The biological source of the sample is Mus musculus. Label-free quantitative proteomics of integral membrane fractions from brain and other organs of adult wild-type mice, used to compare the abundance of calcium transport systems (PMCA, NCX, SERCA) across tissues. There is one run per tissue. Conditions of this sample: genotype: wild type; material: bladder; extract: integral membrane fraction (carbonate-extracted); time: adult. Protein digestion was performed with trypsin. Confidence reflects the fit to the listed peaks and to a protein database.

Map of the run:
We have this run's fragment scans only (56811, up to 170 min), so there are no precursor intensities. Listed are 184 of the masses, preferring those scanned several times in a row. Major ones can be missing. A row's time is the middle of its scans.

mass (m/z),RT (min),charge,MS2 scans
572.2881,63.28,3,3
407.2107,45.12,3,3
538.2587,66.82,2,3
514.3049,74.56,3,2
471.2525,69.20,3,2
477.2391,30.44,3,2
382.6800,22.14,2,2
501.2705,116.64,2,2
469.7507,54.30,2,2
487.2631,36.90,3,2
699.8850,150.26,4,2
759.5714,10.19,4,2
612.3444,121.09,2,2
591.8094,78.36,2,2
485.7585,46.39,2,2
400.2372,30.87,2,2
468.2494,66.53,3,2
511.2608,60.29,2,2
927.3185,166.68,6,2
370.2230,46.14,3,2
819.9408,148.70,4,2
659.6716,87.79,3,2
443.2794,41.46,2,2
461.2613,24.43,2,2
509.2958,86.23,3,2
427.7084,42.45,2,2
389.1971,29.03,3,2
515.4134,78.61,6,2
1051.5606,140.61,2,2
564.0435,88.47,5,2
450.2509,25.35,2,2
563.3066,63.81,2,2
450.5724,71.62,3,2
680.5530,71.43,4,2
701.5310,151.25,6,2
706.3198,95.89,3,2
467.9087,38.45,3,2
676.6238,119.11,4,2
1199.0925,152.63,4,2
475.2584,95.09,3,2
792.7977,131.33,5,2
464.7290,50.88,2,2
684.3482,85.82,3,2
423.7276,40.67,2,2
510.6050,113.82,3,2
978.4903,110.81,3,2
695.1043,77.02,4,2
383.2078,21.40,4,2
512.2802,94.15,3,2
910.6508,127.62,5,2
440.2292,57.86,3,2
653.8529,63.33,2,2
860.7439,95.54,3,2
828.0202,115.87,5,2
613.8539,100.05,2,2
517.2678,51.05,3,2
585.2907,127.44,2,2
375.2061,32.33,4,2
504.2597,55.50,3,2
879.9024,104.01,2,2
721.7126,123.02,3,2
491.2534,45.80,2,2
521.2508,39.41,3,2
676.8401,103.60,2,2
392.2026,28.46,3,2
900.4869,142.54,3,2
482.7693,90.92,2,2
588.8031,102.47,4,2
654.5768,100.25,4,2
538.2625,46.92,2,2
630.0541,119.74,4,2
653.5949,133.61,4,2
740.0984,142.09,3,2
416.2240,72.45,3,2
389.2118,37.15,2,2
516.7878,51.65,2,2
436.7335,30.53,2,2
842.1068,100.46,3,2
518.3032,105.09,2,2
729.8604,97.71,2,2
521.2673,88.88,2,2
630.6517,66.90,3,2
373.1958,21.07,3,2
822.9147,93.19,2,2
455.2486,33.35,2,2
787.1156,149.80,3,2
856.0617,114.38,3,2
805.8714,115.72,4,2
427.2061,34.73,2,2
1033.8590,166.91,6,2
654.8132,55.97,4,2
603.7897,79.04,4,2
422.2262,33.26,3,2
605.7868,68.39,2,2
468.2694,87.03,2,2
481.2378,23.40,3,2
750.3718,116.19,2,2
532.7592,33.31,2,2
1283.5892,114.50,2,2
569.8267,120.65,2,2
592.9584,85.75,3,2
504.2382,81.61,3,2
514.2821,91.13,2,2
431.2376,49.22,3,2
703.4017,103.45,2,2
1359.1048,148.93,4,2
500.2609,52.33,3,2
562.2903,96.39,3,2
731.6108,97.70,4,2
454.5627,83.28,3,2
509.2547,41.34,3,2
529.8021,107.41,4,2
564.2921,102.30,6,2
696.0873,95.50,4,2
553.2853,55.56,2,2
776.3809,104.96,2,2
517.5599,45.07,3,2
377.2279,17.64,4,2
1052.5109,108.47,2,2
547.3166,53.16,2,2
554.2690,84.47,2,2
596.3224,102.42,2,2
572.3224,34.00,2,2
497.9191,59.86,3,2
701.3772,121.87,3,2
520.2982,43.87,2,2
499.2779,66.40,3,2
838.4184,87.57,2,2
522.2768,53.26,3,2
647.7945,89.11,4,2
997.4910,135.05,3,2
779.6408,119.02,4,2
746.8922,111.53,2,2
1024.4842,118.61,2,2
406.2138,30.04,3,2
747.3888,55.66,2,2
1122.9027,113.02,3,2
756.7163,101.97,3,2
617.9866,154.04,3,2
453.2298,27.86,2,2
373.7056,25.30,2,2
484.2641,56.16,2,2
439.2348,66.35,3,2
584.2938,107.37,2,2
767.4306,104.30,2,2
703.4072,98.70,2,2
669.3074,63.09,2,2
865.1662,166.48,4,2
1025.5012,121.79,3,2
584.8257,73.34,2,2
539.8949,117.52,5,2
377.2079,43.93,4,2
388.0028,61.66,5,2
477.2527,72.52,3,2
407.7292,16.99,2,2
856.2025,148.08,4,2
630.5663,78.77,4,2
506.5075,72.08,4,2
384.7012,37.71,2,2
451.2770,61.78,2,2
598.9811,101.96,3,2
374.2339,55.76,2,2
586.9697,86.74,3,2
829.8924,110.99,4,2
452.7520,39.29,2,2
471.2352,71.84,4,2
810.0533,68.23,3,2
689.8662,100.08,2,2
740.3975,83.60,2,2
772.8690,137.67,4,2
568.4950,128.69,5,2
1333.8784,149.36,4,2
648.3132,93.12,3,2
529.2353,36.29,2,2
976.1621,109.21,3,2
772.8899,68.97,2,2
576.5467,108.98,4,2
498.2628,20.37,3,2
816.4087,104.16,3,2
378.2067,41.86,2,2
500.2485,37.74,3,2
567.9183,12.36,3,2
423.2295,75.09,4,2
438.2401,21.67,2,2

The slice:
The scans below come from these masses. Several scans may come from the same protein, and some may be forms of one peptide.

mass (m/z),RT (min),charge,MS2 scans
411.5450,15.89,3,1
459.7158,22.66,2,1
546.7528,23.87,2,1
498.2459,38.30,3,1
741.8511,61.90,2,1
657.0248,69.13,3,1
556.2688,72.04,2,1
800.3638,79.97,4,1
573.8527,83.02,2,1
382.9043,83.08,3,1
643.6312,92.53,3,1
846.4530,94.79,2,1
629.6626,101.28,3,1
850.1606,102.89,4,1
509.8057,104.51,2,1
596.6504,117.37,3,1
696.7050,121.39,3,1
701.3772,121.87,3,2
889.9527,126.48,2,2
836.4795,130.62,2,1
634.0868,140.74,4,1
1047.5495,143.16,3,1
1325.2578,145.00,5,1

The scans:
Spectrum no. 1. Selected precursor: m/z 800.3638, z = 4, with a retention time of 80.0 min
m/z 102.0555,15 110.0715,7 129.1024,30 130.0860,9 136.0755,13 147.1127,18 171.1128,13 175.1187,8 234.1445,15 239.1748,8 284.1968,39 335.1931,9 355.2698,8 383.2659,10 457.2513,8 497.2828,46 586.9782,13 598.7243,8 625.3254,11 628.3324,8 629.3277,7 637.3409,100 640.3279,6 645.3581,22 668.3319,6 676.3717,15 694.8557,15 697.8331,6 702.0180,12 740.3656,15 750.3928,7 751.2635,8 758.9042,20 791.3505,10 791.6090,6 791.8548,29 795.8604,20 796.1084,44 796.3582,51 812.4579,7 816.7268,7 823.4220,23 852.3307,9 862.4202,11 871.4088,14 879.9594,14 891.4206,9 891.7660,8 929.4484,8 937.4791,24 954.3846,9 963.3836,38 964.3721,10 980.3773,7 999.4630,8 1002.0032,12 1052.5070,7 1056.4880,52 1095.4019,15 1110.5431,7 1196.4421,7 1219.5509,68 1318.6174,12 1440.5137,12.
Peptide call: (-17.03)-QGEDNSHTQDTEDLEKDTREELPVNTSK (confidence 99%)
Protein: Protein LYRIC (Mtdh, Q80WJ7)
Annotation: 102.0555 (imm(E)) | 110.0715 (imm(H)) | 129.1024 (y1-H2O) | 130.0860 (y1-NH3) | 147.1127 (y1) | 234.1445 (y2) | 335.1931 (y3) | 586.9782 (y15^3) | 598.7243 (b11^2) | 625.3254 (y16^3) | 628.3324 (y6-NH3) | 637.3409 (y11^2) | 645.3581 (y6) | 668.3319 (y17^3) | 694.8557 (y12^2) | 702.0180 (y18^3) | 740.3656 (y19^3) | 750.3928 (y13-NH3^2) | 751.2635 (b7) | 758.9042 (y13^2) | 795.8604 (p-H2O^4) | 796.1084 (p-NH3^4) | 796.3582 (p-NH3^4 13C) | 816.7268 (y21^3) | 823.4220 (y14^2) | 862.4202 (y22^3) | 879.9594 (y15^2) | 891.4206 (y23^3) | 929.4484 (y24^3) | 937.4791 (y16^2) | 954.3846 (b17-H2O^2) | 963.3836 (b17^2) | 980.3773 (b9) | 1002.0032 (y17^2) | 1052.5070 (y18^2) | 1095.4019 (b10) | 1196.4421 (b11) | 1440.5137 (b13)

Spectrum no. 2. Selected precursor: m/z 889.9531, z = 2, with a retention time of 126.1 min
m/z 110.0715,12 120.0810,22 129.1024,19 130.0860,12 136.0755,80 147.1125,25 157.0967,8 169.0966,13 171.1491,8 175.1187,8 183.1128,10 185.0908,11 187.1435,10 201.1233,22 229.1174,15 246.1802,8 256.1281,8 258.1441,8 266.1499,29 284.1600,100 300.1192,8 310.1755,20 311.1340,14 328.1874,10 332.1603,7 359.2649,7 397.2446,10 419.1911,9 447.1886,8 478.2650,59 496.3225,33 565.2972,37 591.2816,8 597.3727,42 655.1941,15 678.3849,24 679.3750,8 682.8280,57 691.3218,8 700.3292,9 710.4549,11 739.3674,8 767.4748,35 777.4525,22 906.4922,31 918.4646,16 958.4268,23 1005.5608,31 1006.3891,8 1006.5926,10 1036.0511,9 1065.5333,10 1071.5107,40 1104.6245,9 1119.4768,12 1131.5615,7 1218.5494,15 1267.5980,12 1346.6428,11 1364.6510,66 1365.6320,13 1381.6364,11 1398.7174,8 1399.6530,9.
Peptide call: LSTLPSDFC(+47.98)GLTHLVK (confidence 90%)
Protein: Leucine-rich repeat-containing protein 59 (Lrrc59, Q922Q8)
Annotation: 110.0715 (imm(H)) | 120.0810 (imm(F)) | 129.1024 (y1-H2O) | 130.0860 (y1-NH3) | 147.1125 (y1) | 157.0967 (internal PS-CO) | 183.1128 (b2-H2O) | 185.0908 (internal PS) | 201.1233 (b2) | 246.1802 (y2) | 284.1600 (b3-H2O) | 300.1192 (internal PSD) | 359.2649 (y3) | 397.2446 (b4-H2O) | 447.1886 (internal PSDF) | 496.3225 (y4) | 597.3727 (y5) | 682.8280 (y12^2) | 710.4549 (y6) | 739.3674 (y13^2) | 767.4748 (y7) | 918.4646 (y8) | 1065.5333 (y9) | 1267.5980 (y11) | 1346.6428 (y12-H2O) | 1364.6510 (y12)

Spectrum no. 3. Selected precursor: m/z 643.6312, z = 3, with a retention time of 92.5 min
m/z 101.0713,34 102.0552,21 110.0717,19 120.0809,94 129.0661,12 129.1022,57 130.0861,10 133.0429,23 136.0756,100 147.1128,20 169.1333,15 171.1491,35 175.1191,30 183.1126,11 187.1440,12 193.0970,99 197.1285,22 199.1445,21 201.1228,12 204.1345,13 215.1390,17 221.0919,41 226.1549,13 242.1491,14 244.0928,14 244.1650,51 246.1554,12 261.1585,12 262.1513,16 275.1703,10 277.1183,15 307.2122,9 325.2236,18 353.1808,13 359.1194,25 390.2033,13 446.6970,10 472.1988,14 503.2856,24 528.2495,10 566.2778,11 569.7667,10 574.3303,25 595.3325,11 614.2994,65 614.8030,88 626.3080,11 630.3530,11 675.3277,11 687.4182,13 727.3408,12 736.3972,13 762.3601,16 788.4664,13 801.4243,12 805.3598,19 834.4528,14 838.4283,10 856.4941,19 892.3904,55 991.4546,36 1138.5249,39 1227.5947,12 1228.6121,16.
Peptide call: GYVDDQLFVSYNHESR (confidence 99%)
Protein: Hereditary hemochromatosis protein homolog (Hfe, P70387)
Annotation: 101.0713 (imm(Q)) | 102.0552 (imm(E)) | 110.0717 (imm(H)) | 120.0809 (imm(F)) | 136.0756 (imm(Y)) | 175.1191 (y1) | 193.0970 (a2) | 221.0919 (b2) | 262.1513 (y2) | 359.1194 (internal DDQ) | 446.6970 (y7^2) | 528.2495 (y4) | 569.7667 (y9^2) | 626.3080 (y10^2) | 805.3598 (y6) | 892.3904 (y7) | 991.4546 (y8) | 1138.5249 (y9)

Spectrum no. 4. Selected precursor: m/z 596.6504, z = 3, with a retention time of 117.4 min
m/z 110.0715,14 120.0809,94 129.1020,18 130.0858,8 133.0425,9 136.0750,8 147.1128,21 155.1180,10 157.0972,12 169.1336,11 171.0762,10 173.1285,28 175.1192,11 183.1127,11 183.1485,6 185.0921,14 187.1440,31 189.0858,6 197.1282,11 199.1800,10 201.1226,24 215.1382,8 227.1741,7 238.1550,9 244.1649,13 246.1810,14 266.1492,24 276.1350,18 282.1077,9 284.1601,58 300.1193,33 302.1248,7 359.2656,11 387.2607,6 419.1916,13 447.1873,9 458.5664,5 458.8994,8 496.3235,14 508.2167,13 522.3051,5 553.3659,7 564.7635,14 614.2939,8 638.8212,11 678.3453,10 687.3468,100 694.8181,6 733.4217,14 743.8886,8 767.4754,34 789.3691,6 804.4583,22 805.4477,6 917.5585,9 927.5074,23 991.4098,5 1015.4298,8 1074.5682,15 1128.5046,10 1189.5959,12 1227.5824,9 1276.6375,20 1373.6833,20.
Against scan 2, this peptide measures about 9.04 Da heavier. Recurring here: scan 2's b2, y1, y2, y3, y4 and y7. Moved by the same mass, divided by the ion's charge: scan 2's y8 to 927.5074, y9 to 1074.5682, y11 to 1276.6375, y12 to 1373.6833, y12^2 to 687.3468.
Peptide call: LSTLPSDFC(+57.02)GLTHLVK (confidence 99%)
Protein: Leucine-rich repeat-containing protein 59 (Lrrc59, Q922Q8)
Annotation: 110.0715 (imm(H)) | 120.0809 (imm(F)) | 129.1020 (y1-H2O) | 130.0858 (y1-NH3) | 133.0425 (imm(C(cam))) | 147.1128 (y1) | 157.0972 (internal PS-CO) | 171.0762 (internal ST-H2O) | 173.1285 (a2) | 183.1127 (b2-H2O) | 185.0921 (internal PS) | 187.1440 (internal TL-CO) | 189.0858 (internal ST) | 197.1282 (internal TL-H2O) | 201.1226 (b2) | 215.1382 (internal TL) | 246.1810 (y2) | 282.1077 (internal PSD-H2O) | 284.1601 (b3-H2O) | 300.1193 (internal PSD) | 359.2656 (y3) | 447.1873 (internal PSDF) | 496.3235 (y4) | 638.8212 (y11^2) | 678.3453 (y12-H2O^2) | 687.3468 (y12^2) | 743.8886 (y13^2) | 767.4754 (y7) | 927.5074 (y8) | 1074.5682 (y9) | 1189.5959 (y10) | 1276.6375 (y11) | 1373.6833 (y12)

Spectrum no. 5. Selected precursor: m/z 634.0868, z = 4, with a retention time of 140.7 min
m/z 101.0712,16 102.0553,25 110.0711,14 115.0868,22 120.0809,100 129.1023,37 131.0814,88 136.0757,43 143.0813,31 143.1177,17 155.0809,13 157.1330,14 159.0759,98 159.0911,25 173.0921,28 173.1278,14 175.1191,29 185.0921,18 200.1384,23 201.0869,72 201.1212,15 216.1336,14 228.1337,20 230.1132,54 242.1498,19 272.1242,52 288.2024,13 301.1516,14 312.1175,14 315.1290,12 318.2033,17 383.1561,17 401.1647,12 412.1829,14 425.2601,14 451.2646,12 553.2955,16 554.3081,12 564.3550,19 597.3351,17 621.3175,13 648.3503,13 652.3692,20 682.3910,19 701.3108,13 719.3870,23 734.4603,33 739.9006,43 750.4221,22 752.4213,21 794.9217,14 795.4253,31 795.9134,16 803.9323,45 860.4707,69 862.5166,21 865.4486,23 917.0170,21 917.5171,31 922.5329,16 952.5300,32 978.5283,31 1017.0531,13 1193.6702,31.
Peptide call: SAAAEAEAILQDAVSKLDDPLHLR (confidence 99%)
Protein: Huntingtin-interacting protein 1-related protein (Hip1r, Q9JKY5)
Annotation: 101.0712 (imm(Q)) | 102.0553 (imm(E)) | 110.0711 (imm(H)) | 115.0868 (internal AA-CO) | 131.0814 (a2) | 143.0813 (internal AA) | 159.0759 (b2) | 173.0921 (internal AE-CO) | 175.1191 (y1) | 201.0869 (internal AE) | 216.1336 (internal SK) | 230.1132 (b3) | 242.1498 (internal LQ) | 272.1242 (internal AAE) | 288.2024 (y2) | 301.1516 (b4) | 315.1290 (internal QDA) | 318.2033 (y5^2) | 401.1647 (internal AEAE) | 412.1829 (b5-H2O) | 425.2601 (y3) | 597.3351 (y10^2) | 682.3910 (y12^2) | 701.3108 (b8) | 739.9006 (y13^2) | 750.4221 (y6) | 794.9217 (y14-H2O^2) | 795.4253 (y14-NH3^2) | 803.9323 (y14^2) | 860.4707 (y15^2) | 865.4486 (y7) | 917.0170 (y16^2) | 917.5171 (y16^2 13C) | 952.5300 (y17^2) | 978.5283 (y8) | 1017.0531 (y18^2) | 1193.6702 (y10)

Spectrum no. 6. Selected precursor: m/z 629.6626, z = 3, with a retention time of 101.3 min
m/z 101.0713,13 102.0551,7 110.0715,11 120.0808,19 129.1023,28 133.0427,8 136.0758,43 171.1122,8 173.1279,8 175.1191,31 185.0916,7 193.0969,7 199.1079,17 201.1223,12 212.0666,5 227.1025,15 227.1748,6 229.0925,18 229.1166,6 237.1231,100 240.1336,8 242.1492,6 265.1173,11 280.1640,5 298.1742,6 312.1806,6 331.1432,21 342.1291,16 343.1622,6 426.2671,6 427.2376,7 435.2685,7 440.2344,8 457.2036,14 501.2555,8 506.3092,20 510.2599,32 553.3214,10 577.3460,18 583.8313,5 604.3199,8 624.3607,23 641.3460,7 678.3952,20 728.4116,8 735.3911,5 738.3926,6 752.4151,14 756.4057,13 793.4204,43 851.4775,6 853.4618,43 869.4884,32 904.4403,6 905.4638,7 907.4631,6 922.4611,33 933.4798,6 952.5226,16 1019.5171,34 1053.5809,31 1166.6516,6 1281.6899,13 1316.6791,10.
Peptide call: TYNNLDITVTQALQHR (confidence 99%)
Protein: 5'-AMP-activated protein kinase subunit gamma-2 (Prkag2, Q91WG5)
Annotation: 101.0713 (imm(Q)) | 110.0715 (imm(H)) | 136.0758 (imm(Y)) | 175.1191 (y1) | 237.1231 (a2) | 265.1173 (b2) | 312.1806 (y2) | 343.1622 (internal NLD) | 427.2376 (y7^2) | 440.2344 (y3) | 457.2036 (internal NNLD) | 553.3214 (y4) | 583.8313 (y10^2) | 624.3607 (y5) | 641.3460 (y11^2) | 735.3911 (y6-NH3) | 752.4151 (y6) | 853.4618 (y7) | 952.5226 (y8) | 1053.5809 (y9) | 1166.6516 (y10) | 1281.6899 (y11)

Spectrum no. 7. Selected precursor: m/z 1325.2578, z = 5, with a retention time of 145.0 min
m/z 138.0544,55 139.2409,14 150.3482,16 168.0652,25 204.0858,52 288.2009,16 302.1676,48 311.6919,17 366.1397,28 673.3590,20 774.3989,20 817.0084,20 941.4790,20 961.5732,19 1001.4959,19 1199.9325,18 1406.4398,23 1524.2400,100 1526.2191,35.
Peptide call: unassigned

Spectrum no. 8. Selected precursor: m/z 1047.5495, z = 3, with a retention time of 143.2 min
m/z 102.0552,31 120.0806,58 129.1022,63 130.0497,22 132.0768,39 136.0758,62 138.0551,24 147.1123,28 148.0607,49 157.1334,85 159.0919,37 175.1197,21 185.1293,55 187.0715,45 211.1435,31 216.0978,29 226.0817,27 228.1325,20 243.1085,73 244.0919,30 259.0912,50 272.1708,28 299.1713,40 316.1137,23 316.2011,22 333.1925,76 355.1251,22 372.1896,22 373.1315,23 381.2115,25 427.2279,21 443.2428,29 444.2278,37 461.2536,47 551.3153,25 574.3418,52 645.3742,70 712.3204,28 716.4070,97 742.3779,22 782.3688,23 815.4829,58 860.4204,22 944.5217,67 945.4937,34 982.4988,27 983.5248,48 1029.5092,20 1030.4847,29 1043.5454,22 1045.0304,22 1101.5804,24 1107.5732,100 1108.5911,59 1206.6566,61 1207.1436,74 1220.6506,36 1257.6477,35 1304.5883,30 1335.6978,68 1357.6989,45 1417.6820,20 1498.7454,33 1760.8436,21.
Peptide call: ALNQSNTPLLSLKDFYDIYEVAALQWK (confidence 99%)
Protein: Two pore calcium channel protein 1 (Tpcn1, Q9EQJ0)
Annotation: 102.0552 (imm(E)) | 120.0806 (imm(F)) | 129.1022 (y1-H2O) | 136.0758 (imm(Y)) | 147.1123 (y1) | 157.1334 (a2) | 159.0919 (imm(W)) | 185.1293 (b2) | 211.1435 (internal PL) | 216.0978 (internal QS) | 228.1325 (internal LN) | 243.1085 (internal NQ) | 299.1713 (b3) | 333.1925 (y2) | 427.2279 (b4) | 443.2428 (y3-H2O) | 444.2278 (y3-NH3) | 461.2536 (y3) | 574.3418 (y4) | 645.3742 (y5) | 712.3204 (b7-NH3) | 716.4070 (y6) | 815.4829 (y7) | 944.5217 (y8) | 1045.0304 (y17^2) | 1101.5804 (y18^2) | 1107.5732 (y9) | 1206.6566 (y20^2) | 1220.6506 (y10) | 1335.6978 (y11) | 1357.6989 (y23^2) | 1498.7454 (y12) | 1760.8436 (y14)

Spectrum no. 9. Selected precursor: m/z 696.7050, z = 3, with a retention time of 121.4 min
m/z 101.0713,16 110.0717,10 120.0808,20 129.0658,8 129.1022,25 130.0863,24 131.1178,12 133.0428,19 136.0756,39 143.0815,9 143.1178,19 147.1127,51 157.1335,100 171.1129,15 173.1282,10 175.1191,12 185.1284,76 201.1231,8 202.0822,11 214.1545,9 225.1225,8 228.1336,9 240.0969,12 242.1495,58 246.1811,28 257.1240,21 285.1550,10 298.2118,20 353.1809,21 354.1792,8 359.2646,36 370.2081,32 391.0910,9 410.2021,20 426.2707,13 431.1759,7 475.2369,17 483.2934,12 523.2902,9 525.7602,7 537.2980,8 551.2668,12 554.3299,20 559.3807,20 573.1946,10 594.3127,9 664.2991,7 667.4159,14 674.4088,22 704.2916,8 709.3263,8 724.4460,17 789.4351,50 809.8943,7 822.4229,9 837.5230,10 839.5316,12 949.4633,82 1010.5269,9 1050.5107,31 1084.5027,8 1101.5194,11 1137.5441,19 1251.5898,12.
Peptide call: AILQQLGLNSTC(+57.02)DDSILVK (confidence 99%)
Protein: Hexokinase-1 (Hk1, P17710)
Annotation: 101.0713 (imm(Q)) | 129.1022 (y1-H2O) | 130.0863 (y1-NH3) | 133.0428 (imm(C(cam))) | 143.1178 (internal LG-CO) | 147.1127 (y1) | 157.1335 (a2) | 171.1129 (internal LG) | 173.1282 (internal SI-CO) | 185.1284 (b2) | 201.1231 (internal SI) | 202.0822 (internal NS) | 214.1545 (internal LQ-CO) | 228.1336 (internal LN) | 242.1495 (internal LQ) | 246.1811 (y2) | 257.1240 (internal QQ) | 285.1550 (internal GLN) | 298.2118 (b3) | 359.2646 (y3) | 370.2081 (internal LQQ) | 391.0910 (internal C(+57.02)DD) | 426.2707 (b4) | 431.1759 (internal DDSI) | 475.2369 (y8^2) | 483.2934 (internal ILQQ) | 525.7602 (y9^2) | 537.2980 (b5-NH3) | 554.3299 (b5) | 559.3807 (y5) | 667.4159 (b6) | 674.4088 (y6) | 789.4351 (y7) | 837.5230 (b8) | 949.4633 (y8) | 1050.5107 (y9) | 1137.5441 (y10) | 1251.5898 (y11)

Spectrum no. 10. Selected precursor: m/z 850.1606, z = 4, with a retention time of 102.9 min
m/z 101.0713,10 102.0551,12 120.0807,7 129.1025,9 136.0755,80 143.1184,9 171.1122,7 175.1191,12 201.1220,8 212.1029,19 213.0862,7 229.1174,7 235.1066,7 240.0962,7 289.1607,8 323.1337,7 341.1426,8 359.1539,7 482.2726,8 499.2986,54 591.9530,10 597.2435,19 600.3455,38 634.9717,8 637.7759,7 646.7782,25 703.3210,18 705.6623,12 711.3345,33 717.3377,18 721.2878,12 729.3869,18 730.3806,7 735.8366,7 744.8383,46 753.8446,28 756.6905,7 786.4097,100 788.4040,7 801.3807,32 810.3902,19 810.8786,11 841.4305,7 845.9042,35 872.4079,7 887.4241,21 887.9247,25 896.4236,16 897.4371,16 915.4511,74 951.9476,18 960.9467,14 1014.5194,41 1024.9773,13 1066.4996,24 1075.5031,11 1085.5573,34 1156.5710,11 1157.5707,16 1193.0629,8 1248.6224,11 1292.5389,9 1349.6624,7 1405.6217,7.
Peptide call: EIVHC(+57.02)C(+57.02)HEQVLTLATEQTYAVEGETPINR (confidence 99%)
Protein: Popeye domain-containing protein 2 (Popdc2, Q9ES82)
Annotation: 101.0713 (imm(Q)) | 102.0551 (a1) | 136.0755 (imm(Y)) | 143.1184 (internal AV-CO) | 171.1122 (internal AV) | 175.1191 (y1) | 201.1220 (internal VE-CO) | 229.1174 (internal VE) | 235.1066 (internal YA) | 289.1607 (y2) | 341.1426 (internal TEQ-H2O) | 359.1539 (internal TEQ) | 482.2726 (y4-NH3) | 499.2986 (y4) | 597.2435 (b9^2) | 600.3455 (y5) | 637.7759 (b10-H2O^2) | 646.7782 (b10^2) | 703.3210 (b11^2) | 717.3377 (b18^3) | 729.3869 (y6) | 744.8383 (b12-H2O^2) | 753.8446 (b12^2) | 786.4097 (y7) | 801.3807 (b13-H2O^2) | 810.3902 (b13^2) | 845.9042 (b14^2) | 887.4241 (b15-H2O^2) | 887.9247 (b15-H2O^2 13C) | 896.4236 (b15^2) | 897.4371 (y8-H2O) | 915.4511 (y8) | 951.9476 (b16-H2O^2) | 960.9467 (b16^2) | 1014.5194 (y9) | 1024.9773 (b17^2) | 1066.4996 (b18-H2O^2) | 1075.5031 (b18^2) | 1085.5573 (y10) | 1248.6224 (y11) | 1292.5389 (b10) | 1349.6624 (y12) | 1405.6217 (b11)

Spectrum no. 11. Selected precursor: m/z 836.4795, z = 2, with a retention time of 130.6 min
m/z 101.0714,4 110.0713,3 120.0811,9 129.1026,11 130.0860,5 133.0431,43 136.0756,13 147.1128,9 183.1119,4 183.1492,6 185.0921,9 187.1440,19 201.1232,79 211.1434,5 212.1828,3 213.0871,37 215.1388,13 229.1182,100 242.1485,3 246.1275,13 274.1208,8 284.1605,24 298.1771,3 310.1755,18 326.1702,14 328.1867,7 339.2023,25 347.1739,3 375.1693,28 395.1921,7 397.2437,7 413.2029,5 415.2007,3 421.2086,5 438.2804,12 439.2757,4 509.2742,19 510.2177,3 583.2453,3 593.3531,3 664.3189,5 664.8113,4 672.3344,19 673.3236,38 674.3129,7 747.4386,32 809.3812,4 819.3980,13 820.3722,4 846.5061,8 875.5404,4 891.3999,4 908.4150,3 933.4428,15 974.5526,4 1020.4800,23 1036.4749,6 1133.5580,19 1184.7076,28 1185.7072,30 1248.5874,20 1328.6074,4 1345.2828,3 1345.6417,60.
Peptide call: TLC(+57.02)LPLQVPLQVYK (confidence 99%)
Protein: Popeye domain-containing protein 2 (Popdc2, Q9ES82)
Annotation: 101.0714 (imm(Q)) | 129.1026 (y1-H2O) | 130.0860 (y1-NH3) | 133.0431 (imm(C(cam))) | 136.0756 (imm(Y)) | 147.1128 (y1) | 187.1440 (a2) | 215.1388 (b2) | 310.1755 (y2) | 347.1739 (a3) | 375.1693 (b3) | 747.4386 (y6) | 846.5061 (y7) | 1184.7076 (y10) | 1185.7072 (y10 13C)
Another precursor seems to contribute: DLVPDLSNFYAQYK/2 at m/z 836.92, with 229.1182 (b2) | 328.1867 (b3) | 509.2742 (y4) | 672.3344 (y5) | 819.3980 (y6) | 933.4428 (y7) | 1020.4800 (y8) | 1133.5580 (y9) | 1248.5874 (y10) | 1345.6417 (y11)

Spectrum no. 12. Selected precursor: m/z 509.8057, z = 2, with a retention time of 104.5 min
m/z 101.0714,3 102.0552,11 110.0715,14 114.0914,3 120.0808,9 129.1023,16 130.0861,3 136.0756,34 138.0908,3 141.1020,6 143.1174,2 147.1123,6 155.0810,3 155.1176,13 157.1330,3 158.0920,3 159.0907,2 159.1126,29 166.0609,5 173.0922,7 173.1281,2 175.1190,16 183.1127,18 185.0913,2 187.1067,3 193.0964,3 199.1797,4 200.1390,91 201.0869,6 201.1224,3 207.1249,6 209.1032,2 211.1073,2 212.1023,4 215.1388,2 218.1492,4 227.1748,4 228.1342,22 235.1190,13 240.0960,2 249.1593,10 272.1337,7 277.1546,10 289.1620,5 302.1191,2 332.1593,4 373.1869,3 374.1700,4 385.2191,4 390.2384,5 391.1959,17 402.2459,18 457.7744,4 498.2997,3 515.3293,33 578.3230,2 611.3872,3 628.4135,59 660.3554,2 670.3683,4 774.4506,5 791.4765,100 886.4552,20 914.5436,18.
Peptide call: NLYLLLNR (confidence 99%)
Protein: Popeye domain-containing protein 2 (Popdc2, Q9ES82)
Annotation: 136.0756 (imm(Y)) | 158.0920 (y1-NH3) | 175.1190 (y1) | 199.1797 (internal LL-CO) | 200.1390 (a2) | 211.1073 (b2-NH3) | 227.1748 (internal LL) | 228.1342 (b2) | 249.1593 (internal LY-CO) | 272.1337 (y2-NH3) | 277.1546 (internal LY) | 289.1620 (y2) | 373.1869 (b3-H2O) | 374.1700 (b3-NH3) | 385.2191 (y3-NH3) | 390.2384 (internal LYL) | 391.1959 (b3) | 402.2459 (y3) | 498.2997 (y4-NH3) | 515.3293 (y4) | 611.3872 (y5-NH3) | 628.4135 (y5) | 774.4506 (y6-NH3) | 791.4765 (y6)

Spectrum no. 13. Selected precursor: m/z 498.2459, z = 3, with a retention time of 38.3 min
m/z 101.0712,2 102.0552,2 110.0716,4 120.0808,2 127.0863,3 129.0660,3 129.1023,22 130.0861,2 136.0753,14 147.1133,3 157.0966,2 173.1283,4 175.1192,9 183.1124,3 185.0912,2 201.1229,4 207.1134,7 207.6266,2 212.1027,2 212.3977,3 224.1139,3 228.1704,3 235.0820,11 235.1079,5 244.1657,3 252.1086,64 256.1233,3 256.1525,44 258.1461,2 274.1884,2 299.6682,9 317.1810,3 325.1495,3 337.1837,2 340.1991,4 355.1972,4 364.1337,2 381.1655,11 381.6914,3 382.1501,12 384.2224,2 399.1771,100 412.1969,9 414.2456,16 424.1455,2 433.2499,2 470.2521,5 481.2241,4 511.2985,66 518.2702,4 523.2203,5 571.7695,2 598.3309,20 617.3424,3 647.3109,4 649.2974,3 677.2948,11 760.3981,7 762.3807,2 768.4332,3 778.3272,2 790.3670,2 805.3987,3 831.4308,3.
Peptide call: unidentified

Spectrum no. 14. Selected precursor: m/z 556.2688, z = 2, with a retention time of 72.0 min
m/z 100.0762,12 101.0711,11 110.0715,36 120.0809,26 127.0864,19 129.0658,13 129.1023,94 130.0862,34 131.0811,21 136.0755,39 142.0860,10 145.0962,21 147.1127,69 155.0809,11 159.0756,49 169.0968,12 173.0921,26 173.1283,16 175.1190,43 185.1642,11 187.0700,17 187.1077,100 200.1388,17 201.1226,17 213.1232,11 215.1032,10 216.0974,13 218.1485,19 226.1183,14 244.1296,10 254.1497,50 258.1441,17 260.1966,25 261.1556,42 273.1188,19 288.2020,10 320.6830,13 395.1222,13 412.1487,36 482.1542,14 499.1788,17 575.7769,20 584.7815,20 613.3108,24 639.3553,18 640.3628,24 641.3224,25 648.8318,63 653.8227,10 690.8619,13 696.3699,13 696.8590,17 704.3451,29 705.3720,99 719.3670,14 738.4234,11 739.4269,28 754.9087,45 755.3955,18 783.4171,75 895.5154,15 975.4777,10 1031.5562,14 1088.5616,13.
Peptide call: ATVLDLSC(+47.98)NK (confidence 90%)
Protein: Leucine-rich repeat-containing protein 59 (Lrrc59, Q922Q8)
Annotation: 129.1023 (y1-H2O) | 130.0862 (y1-NH3) | 145.0962 (a2) | 147.1127 (y1) | 155.0809 (b2-H2O) | 173.0921 (b2) | 244.1296 (y2-NH3) | 254.1497 (b3-H2O) | 261.1556 (y2) | 395.1222 (y3-NH3) | 412.1487 (y3) | 482.1542 (y4-NH3) | 499.1788 (y4)

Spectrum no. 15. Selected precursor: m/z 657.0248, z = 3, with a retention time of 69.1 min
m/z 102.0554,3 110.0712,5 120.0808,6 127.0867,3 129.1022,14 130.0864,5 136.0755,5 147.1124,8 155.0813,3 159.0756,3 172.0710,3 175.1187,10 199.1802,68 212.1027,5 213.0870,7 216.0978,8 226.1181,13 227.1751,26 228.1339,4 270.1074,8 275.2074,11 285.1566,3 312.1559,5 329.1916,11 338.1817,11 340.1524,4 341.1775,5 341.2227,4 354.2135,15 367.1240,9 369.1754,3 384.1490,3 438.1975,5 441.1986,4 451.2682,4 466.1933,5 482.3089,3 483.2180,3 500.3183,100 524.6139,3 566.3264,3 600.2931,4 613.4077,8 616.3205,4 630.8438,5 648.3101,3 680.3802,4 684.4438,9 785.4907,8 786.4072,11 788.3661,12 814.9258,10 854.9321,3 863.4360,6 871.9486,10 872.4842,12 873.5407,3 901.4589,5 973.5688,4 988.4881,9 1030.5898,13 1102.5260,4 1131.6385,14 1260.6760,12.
Peptide call: LLNGPDVETGTSTAIPQKK (confidence 99%)
Protein: Putative divalent cation/proton antiporter TMEM165 (Tmem165, P52875)
Annotation: 102.0554 (imm(E)) | 127.0867 (internal GP-CO) | 129.1022 (y1-H2O) | 130.0864 (y1-NH3) | 147.1124 (y1) | 155.0813 (internal GP) | 159.0756 (internal TG) | 172.0710 (internal NG) | 199.1802 (a2) | 213.0870 (internal PD) | 226.1181 (internal PQ) | 227.1751 (b2) | 228.1339 (internal LN) | 270.1074 (internal GPD) | 275.2074 (y2) | 285.1566 (internal LNG) | 312.1559 (internal PDV) | 341.2227 (b3) | 354.2135 (internal PQK) | 369.1754 (internal GPDV) | 384.1490 (internal NGPD) | 441.1986 (internal PDVE) | 482.3089 (y4-H2O) | 500.3183 (y4) | 566.3264 (y11^2) | 613.4077 (y5) | 630.8438 (y12^2) | 680.3802 (y13^2) | 684.4438 (y6) | 785.4907 (y7) | 786.4072 (y15^2) | 814.9258 (y16^2) | 863.4360 (y17-NH3^2) | 871.9486 (y17^2) | 973.5688 (y9) | 1030.5898 (y10) | 1131.6385 (y11) | 1260.6760 (y12)

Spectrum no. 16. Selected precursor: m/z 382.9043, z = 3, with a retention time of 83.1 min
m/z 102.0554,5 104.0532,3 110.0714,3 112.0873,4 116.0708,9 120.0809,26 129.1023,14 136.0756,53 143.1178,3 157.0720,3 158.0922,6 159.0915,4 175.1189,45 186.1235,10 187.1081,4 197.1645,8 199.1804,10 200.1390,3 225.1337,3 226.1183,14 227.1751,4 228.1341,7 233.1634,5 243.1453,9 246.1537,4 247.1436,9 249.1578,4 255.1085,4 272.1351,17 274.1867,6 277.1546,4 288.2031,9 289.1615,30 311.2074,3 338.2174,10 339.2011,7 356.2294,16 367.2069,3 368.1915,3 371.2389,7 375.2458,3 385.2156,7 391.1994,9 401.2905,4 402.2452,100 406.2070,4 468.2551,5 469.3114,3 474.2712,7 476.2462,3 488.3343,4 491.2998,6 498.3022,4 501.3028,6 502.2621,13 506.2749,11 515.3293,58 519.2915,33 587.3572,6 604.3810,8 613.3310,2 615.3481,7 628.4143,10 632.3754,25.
Compared with scan 12, the neutral mass is about 128.09 Da heavier. Shared peaks include scan 12's y1, y2, y3, y4 and y5. Shifted by that mass: that scan's b2 to 356.2294 (b3 here), b3 to 519.2915 (b4 here).
Peptide call: KNLYLLLNR (confidence 99%)
Protein: Popeye domain-containing protein 2 (Popdc2, Q9ES82)
Annotation: 112.0873 (imm(R-NH3)) | 136.0756 (imm(Y)) | 158.0922 (y1-NH3) | 175.1189 (y1) | 199.1804 (internal LL-CO) | 200.1390 (internal NL-CO) | 225.1337 (b2-H2O) | 226.1183 (b2-NH3) | 227.1751 (internal LL) | 228.1341 (internal NL) | 243.1453 (b2) | 249.1578 (internal LY-CO) | 272.1351 (y2-NH3) | 277.1546 (internal LY) | 289.1615 (y2) | 338.2174 (b3-H2O) | 339.2011 (b3-NH3) | 356.2294 (b3) | 385.2156 (y3-NH3) | 391.1994 (internal NLY) | 402.2452 (y3) | 491.2998 (a4) | 498.3022 (y4-NH3) | 502.2621 (b4-NH3) | 515.3293 (y4) | 519.2915 (b4) | 604.3810 (a5) | 615.3481 (b5-NH3) | 628.4143 (y5) | 632.3754 (b5)

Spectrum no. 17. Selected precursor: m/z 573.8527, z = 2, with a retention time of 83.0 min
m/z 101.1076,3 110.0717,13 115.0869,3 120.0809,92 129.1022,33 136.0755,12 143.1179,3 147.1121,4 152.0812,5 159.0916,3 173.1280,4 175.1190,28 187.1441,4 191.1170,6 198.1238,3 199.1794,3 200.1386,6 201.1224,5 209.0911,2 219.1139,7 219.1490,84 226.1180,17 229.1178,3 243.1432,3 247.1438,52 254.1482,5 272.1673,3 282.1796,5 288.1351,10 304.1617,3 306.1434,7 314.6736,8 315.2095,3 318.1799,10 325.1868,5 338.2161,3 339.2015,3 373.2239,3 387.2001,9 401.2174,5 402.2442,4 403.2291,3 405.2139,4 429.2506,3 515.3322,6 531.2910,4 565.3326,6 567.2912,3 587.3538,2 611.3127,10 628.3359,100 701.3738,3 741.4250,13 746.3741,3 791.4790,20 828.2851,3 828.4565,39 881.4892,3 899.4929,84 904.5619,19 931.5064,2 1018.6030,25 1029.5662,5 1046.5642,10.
The same neutral mass as scan 16, at another charge and at about the same time. Shared peaks include scan 16's b2, y1, y3 and y4.
Peptide call: KNLYLLLNR (confidence 99%)
Protein: Popeye domain-containing protein 2 (Popdc2, Q9ES82)
Annotation: 101.1076 (a1) | 136.0755 (imm(Y)) | 175.1190 (y1) | 226.1180 (b2-NH3) | 243.1432 (b2) | 338.2161 (b3-H2O) | 339.2015 (b3-NH3) | 402.2442 (y3) | 515.3322 (y4) | 791.4790 (y6) | 904.5619 (y7) | 1018.6030 (y8)
Another precursor seems to contribute: VFASLPQVER/2 at m/z 573.32, with 247.1438 (b2) | 304.1617 (y2) | 318.1799 (b3) | 403.2291 (y3) | 405.2139 (b4) | 531.2910 (y4) | 741.4250 (y6) | 828.4565 (y7) | 899.4929 (y8) | 1046.5642 (y9)

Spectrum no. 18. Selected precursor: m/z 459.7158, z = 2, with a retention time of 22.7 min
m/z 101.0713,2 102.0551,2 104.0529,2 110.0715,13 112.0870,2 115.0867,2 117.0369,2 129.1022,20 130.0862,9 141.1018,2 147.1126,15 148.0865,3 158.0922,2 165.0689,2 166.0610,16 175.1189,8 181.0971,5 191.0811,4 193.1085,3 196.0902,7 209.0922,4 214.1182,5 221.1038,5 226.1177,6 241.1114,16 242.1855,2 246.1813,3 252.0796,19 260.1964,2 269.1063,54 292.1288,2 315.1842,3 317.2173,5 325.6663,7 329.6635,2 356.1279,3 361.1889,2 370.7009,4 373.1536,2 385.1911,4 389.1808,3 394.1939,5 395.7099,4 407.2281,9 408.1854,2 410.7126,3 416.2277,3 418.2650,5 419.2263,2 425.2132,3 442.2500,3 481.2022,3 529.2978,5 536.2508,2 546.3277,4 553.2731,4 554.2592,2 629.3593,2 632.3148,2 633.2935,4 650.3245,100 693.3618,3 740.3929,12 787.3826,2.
Peptide call: MHPQYSR (confidence 99%)
Protein: Hexokinase-1 (Hk1, P17710)
Annotation: 101.0713 (imm(Q)) | 104.0529 (imm(M)) | 110.0715 (imm(H)) | 112.0870 (imm(R-NH3)) | 158.0922 (y1-NH3) | 175.1189 (y1) | 226.1177 (internal PQ) | 241.1114 (a2) | 269.1063 (b2) | 292.1288 (internal QY) | 325.6663 (y5^2) | 385.1911 (y6-H2O^2) | 389.1808 (internal PQY) | 394.1939 (y6^2) | 408.1854 (y3-NH3) | 425.2132 (y3) | 536.2508 (y4-NH3) | 553.2731 (y4) | 632.3148 (y5-H2O) | 633.2935 (y5-NH3) | 650.3245 (y5) | 787.3826 (y6)

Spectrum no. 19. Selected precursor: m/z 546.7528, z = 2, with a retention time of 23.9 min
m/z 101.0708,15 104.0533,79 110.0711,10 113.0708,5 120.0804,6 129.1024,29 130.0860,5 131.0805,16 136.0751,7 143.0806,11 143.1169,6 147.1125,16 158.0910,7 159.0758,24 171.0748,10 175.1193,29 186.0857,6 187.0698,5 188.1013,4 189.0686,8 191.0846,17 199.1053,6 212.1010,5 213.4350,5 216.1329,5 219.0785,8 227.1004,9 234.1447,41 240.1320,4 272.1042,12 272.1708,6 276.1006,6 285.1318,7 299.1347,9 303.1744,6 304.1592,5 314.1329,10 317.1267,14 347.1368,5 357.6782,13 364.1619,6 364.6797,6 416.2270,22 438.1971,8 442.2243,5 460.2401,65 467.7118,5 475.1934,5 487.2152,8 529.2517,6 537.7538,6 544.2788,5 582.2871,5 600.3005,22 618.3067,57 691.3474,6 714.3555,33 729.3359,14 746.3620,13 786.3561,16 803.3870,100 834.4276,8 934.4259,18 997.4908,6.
Peptide call: ASMGQASPESK (confidence 99%)
Protein: Plexin domain-containing protein 2 (Plxdc2, Q9DC11)
Annotation: 101.0708 (imm(Q)) | 104.0533 (imm(M)) | 129.1024 (y1-H2O) | 130.0860 (y1-NH3) | 131.0805 (a2) | 147.1125 (y1) | 158.0910 (internal GQ-CO) | 159.0758 (b2) | 186.0857 (internal GQ) | 189.0686 (internal MG) | 191.0846 (internal SM-CO) | 199.1053 (internal PE-CO) | 216.1329 (y2-H2O) | 219.0785 (internal SM) | 227.1004 (internal PE) | 234.1447 (y2) | 272.1042 (b3-H2O) | 276.1006 (internal SMG) | 314.1329 (internal SPE) | 317.1267 (internal MGQ) | 347.1368 (b4) | 364.6797 (y7-H2O^2) | 442.2243 (y4-H2O) | 460.2401 (y4) | 467.7118 (y9^2) | 475.1934 (b5) | 529.2517 (y5-H2O) | 537.7538 (p-H2O^2) | 600.3005 (y6-H2O) | 618.3067 (y6) | 729.3359 (y7-NH3) | 746.3620 (y7) | 786.3561 (y8-NH3) | 803.3870 (y8) | 934.4259 (y9)

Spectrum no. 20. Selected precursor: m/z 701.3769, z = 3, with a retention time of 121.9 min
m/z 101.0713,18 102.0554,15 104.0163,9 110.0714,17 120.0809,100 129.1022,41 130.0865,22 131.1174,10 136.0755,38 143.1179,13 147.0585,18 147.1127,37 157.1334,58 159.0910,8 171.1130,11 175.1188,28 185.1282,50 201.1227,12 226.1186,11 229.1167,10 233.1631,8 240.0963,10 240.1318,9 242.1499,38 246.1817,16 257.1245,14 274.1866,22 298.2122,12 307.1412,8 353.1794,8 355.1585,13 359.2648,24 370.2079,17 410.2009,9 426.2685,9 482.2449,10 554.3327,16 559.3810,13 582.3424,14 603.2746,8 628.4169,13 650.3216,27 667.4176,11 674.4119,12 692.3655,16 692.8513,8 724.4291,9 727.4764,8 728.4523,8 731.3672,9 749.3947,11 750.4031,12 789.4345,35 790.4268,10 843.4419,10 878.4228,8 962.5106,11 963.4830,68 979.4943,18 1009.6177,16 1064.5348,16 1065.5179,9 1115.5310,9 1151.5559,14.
Against scan 9, the neutral mass is about 14.02 Da heavier. Recurring here: that scan's b5, b6, y1, y2, y3, y5, y6 and y7. Moved by the same mass, divided by the ion's charge: scan 9's y8 to 963.4830, y8^2 to 482.2449, y9 to 1064.5348, y10 to 1151.5559.
Peptide call: AILQQLGLNSTC(+71.04)DDSILVK (confidence 90%)
Protein: Hexokinase-1 (Hk1, P17710)
Annotation: 101.0713 (imm(Q)) | 129.1022 (y1-H2O) | 130.0865 (y1-NH3) | 147.1127 (y1) | 157.1334 (a2) | 185.1282 (b2) | 246.1817 (y2) | 298.2122 (b3) | 359.2648 (y3) | 370.2079 (internal LQQ) | 426.2685 (b4) | 482.2449 (y8^2) | 554.3327 (b5) | 559.3810 (y5) | 667.4176 (b6) | 674.4119 (y6) | 724.4291 (b7) | 789.4345 (y7) | 963.4830 (y8) | 1064.5348 (y9) | 1151.5559 (y10)

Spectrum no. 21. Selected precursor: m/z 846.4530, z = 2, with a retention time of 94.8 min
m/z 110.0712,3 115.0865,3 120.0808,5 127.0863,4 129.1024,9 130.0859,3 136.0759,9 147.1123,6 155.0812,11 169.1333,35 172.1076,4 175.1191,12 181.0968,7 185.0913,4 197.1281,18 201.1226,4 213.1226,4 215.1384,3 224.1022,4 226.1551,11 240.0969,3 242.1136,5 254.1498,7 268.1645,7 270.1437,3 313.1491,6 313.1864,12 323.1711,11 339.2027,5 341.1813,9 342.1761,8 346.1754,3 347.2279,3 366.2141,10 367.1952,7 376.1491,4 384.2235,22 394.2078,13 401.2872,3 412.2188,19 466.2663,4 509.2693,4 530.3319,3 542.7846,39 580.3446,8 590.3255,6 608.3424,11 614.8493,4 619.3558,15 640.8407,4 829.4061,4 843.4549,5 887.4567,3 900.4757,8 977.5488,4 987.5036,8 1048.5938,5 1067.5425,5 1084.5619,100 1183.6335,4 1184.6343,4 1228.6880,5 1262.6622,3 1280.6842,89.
Peptide call: ASGPVPVPSGPSEELLR (confidence 99%)
Protein: EMILIN-1 (Emilin1, Q99K41)
Annotation: 127.0863 (internal GP-CO) | 155.0812 (internal GP) | 169.1333 (internal PV-CO) | 175.1191 (y1) | 185.0913 (internal PS) | 197.1281 (internal PV) | 224.1022 (internal SGP-H2O) | 242.1136 (internal SGP) | 254.1498 (internal GPV) | 313.1491 (b4) | 341.1813 (internal SGPV) | 384.2235 (a5) | 394.2078 (b5-H2O) | 401.2872 (y3) | 412.2188 (b5) | 509.2693 (b6) | 530.3319 (y4) | 542.7846 (y10^2) | 580.3446 (a7) | 590.3255 (b7-H2O) | 608.3424 (b7) | 640.8407 (y12^2) | 843.4549 (y7) | 900.4757 (y8) | 987.5036 (y9) | 1067.5425 (y10-NH3) | 1084.5619 (y10) | 1183.6335 (y11) | 1184.6343 (y11 13C) | 1262.6622 (y12-H2O) | 1280.6842 (y12)

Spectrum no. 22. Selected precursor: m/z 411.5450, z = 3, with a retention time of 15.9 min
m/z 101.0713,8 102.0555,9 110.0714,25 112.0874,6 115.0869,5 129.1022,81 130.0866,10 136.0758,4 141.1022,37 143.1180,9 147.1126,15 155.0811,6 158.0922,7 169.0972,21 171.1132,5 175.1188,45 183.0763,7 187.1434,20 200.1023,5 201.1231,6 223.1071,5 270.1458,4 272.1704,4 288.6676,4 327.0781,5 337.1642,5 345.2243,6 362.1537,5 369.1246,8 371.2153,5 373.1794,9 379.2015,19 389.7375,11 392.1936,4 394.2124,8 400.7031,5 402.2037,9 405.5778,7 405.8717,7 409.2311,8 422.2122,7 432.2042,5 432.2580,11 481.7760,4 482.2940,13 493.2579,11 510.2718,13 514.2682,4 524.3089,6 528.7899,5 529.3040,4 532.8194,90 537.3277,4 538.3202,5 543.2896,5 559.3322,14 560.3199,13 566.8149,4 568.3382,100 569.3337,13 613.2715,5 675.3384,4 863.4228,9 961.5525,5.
Peptide call: AQAVTSDQEKR (confidence 90%)
Protein: Protein RIC-3 (Ric3, Q8BPM6)
Annotation: 101.0713 (imm(Q)) | 102.0555 (imm(E)) | 112.0874 (imm(R-NH3)) | 158.0922 (y1-NH3) | 175.1188 (y1) | 183.0763 (b2-NH3) | 200.1023 (b2) | 373.1794 (y6-NH3^2) | 405.8717 (p-NH3^3) | 432.2580 (y3) | 543.2896 (y4-NH3) | 560.3199 (y4) | 675.3384 (y5) | 863.4228 (y7)

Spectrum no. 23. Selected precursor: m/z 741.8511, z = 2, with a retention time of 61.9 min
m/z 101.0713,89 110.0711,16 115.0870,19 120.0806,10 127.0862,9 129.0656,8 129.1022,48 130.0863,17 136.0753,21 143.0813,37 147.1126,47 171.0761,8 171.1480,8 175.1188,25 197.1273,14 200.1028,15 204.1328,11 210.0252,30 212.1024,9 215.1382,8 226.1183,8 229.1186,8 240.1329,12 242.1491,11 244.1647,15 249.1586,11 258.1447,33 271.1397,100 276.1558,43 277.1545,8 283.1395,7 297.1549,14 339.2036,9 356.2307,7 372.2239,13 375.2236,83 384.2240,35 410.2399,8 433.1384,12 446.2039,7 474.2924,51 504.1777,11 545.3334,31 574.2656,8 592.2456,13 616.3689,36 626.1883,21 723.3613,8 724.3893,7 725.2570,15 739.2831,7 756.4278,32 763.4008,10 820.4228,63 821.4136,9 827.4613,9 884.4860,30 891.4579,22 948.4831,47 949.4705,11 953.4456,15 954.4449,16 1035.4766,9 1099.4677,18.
Peptide call: AAQLC(+47.98)GAGM(+15.99)AAVVEK (confidence 90%)
Protein: Hexokinase-1 (Hk1, P17710)
Annotation: 101.0713 (imm(Q)) | 115.0870 (a2) | 129.0656 (internal GA) | 129.1022 (y1-H2O) | 130.0863 (y1-NH3) | 143.0813 (b2) | 147.1126 (y1) | 200.1028 (internal AQ) | 229.1186 (internal VE) | 242.1491 (internal QL) | 258.1447 (y2-H2O) | 271.1397 (b3) | 276.1558 (y2) | 356.2307 (a4) | 375.2236 (y3) | 384.2240 (b4) | 474.2924 (y4) | 545.3334 (y5) | 616.3689 (y6) | 756.4278 (y8-CH4SO) | 763.4008 (y7) | 820.4228 (y8) | 827.4613 (y9-CH4SO) | 884.4860 (y10-CH4SO) | 891.4579 (y9) | 948.4831 (y10) | 1035.4766 (y11-CH4SO) | 1099.4677 (y11)

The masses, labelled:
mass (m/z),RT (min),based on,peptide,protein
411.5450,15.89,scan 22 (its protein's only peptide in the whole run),AQAVTSDQEKR,Ric3 (rests on one peptide)
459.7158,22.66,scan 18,MHPQYSR,Hk1
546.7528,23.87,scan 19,ASMGQASPESK,Plxdc2
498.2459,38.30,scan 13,unassigned,-
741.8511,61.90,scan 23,AAQLC(+47.98)GAGM(+15.99)AAVVEK,Hk1
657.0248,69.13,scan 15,LLNGPDVETGTSTAIPQKK,Tmem165
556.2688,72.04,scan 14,ATVLDLSC(+47.98)NK,Lrrc59
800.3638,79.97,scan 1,(-17.03)-QGEDNSHTQDTEDLEKDTREELPVNTSK,Mtdh
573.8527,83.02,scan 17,KNLYLLLNR,Popdc2
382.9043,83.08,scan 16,KNLYLLLNR,Popdc2
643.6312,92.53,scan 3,GYVDDQLFVSYNHESR,Hfe
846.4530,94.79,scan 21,ASGPVPVPSGPSEELLR,Emilin1
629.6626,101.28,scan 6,TYNNLDITVTQALQHR,Prkag2
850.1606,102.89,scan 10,EIVHC(+57.02)C(+57.02)HEQVLTLATEQTYAVEGETPINR,Popdc2
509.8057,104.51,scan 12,NLYLLLNR,Popdc2
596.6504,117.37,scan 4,LSTLPSDFC(+57.02)GLTHLVK,Lrrc59
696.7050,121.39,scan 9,AILQQLGLNSTC(+57.02)DDSILVK,Hk1
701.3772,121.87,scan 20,AILQQLGLNSTC(+71.04)DDSILVK,Hk1
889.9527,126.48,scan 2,LSTLPSDFC(+47.98)GLTHLVK,Lrrc59
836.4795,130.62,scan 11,TLC(+57.02)LPLQVPLQVYK,Popdc2
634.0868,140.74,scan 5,SAAAEAEAILQDAVSKLDDPLHLR,Hip1r
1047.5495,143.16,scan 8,ALNQSNTPLLSLKDFYDIYEVAALQWK,Tpcn1
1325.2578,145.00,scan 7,unassigned,-

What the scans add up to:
- Scans 2, 4 and 14: 2 peptides of Leucine-rich repeat-containing protein 59 (Lrrc59, Q922Q8). These scans cover residues 41-66 of its 307 residues.
- Scans 9, 18, 20 and 23: 3 peptides of Hexokinase-1 (Hk1, P17710). These scans cover residues 475-481, 858-876 and 886-900 of its 974 residues.
- Scans 10, 11, 12, 16 and 17: 4 peptides of Popeye domain-containing protein 2 (Popdc2, Q9ES82). These scans cover residues 114-156 and 217-225 of its 367 residues.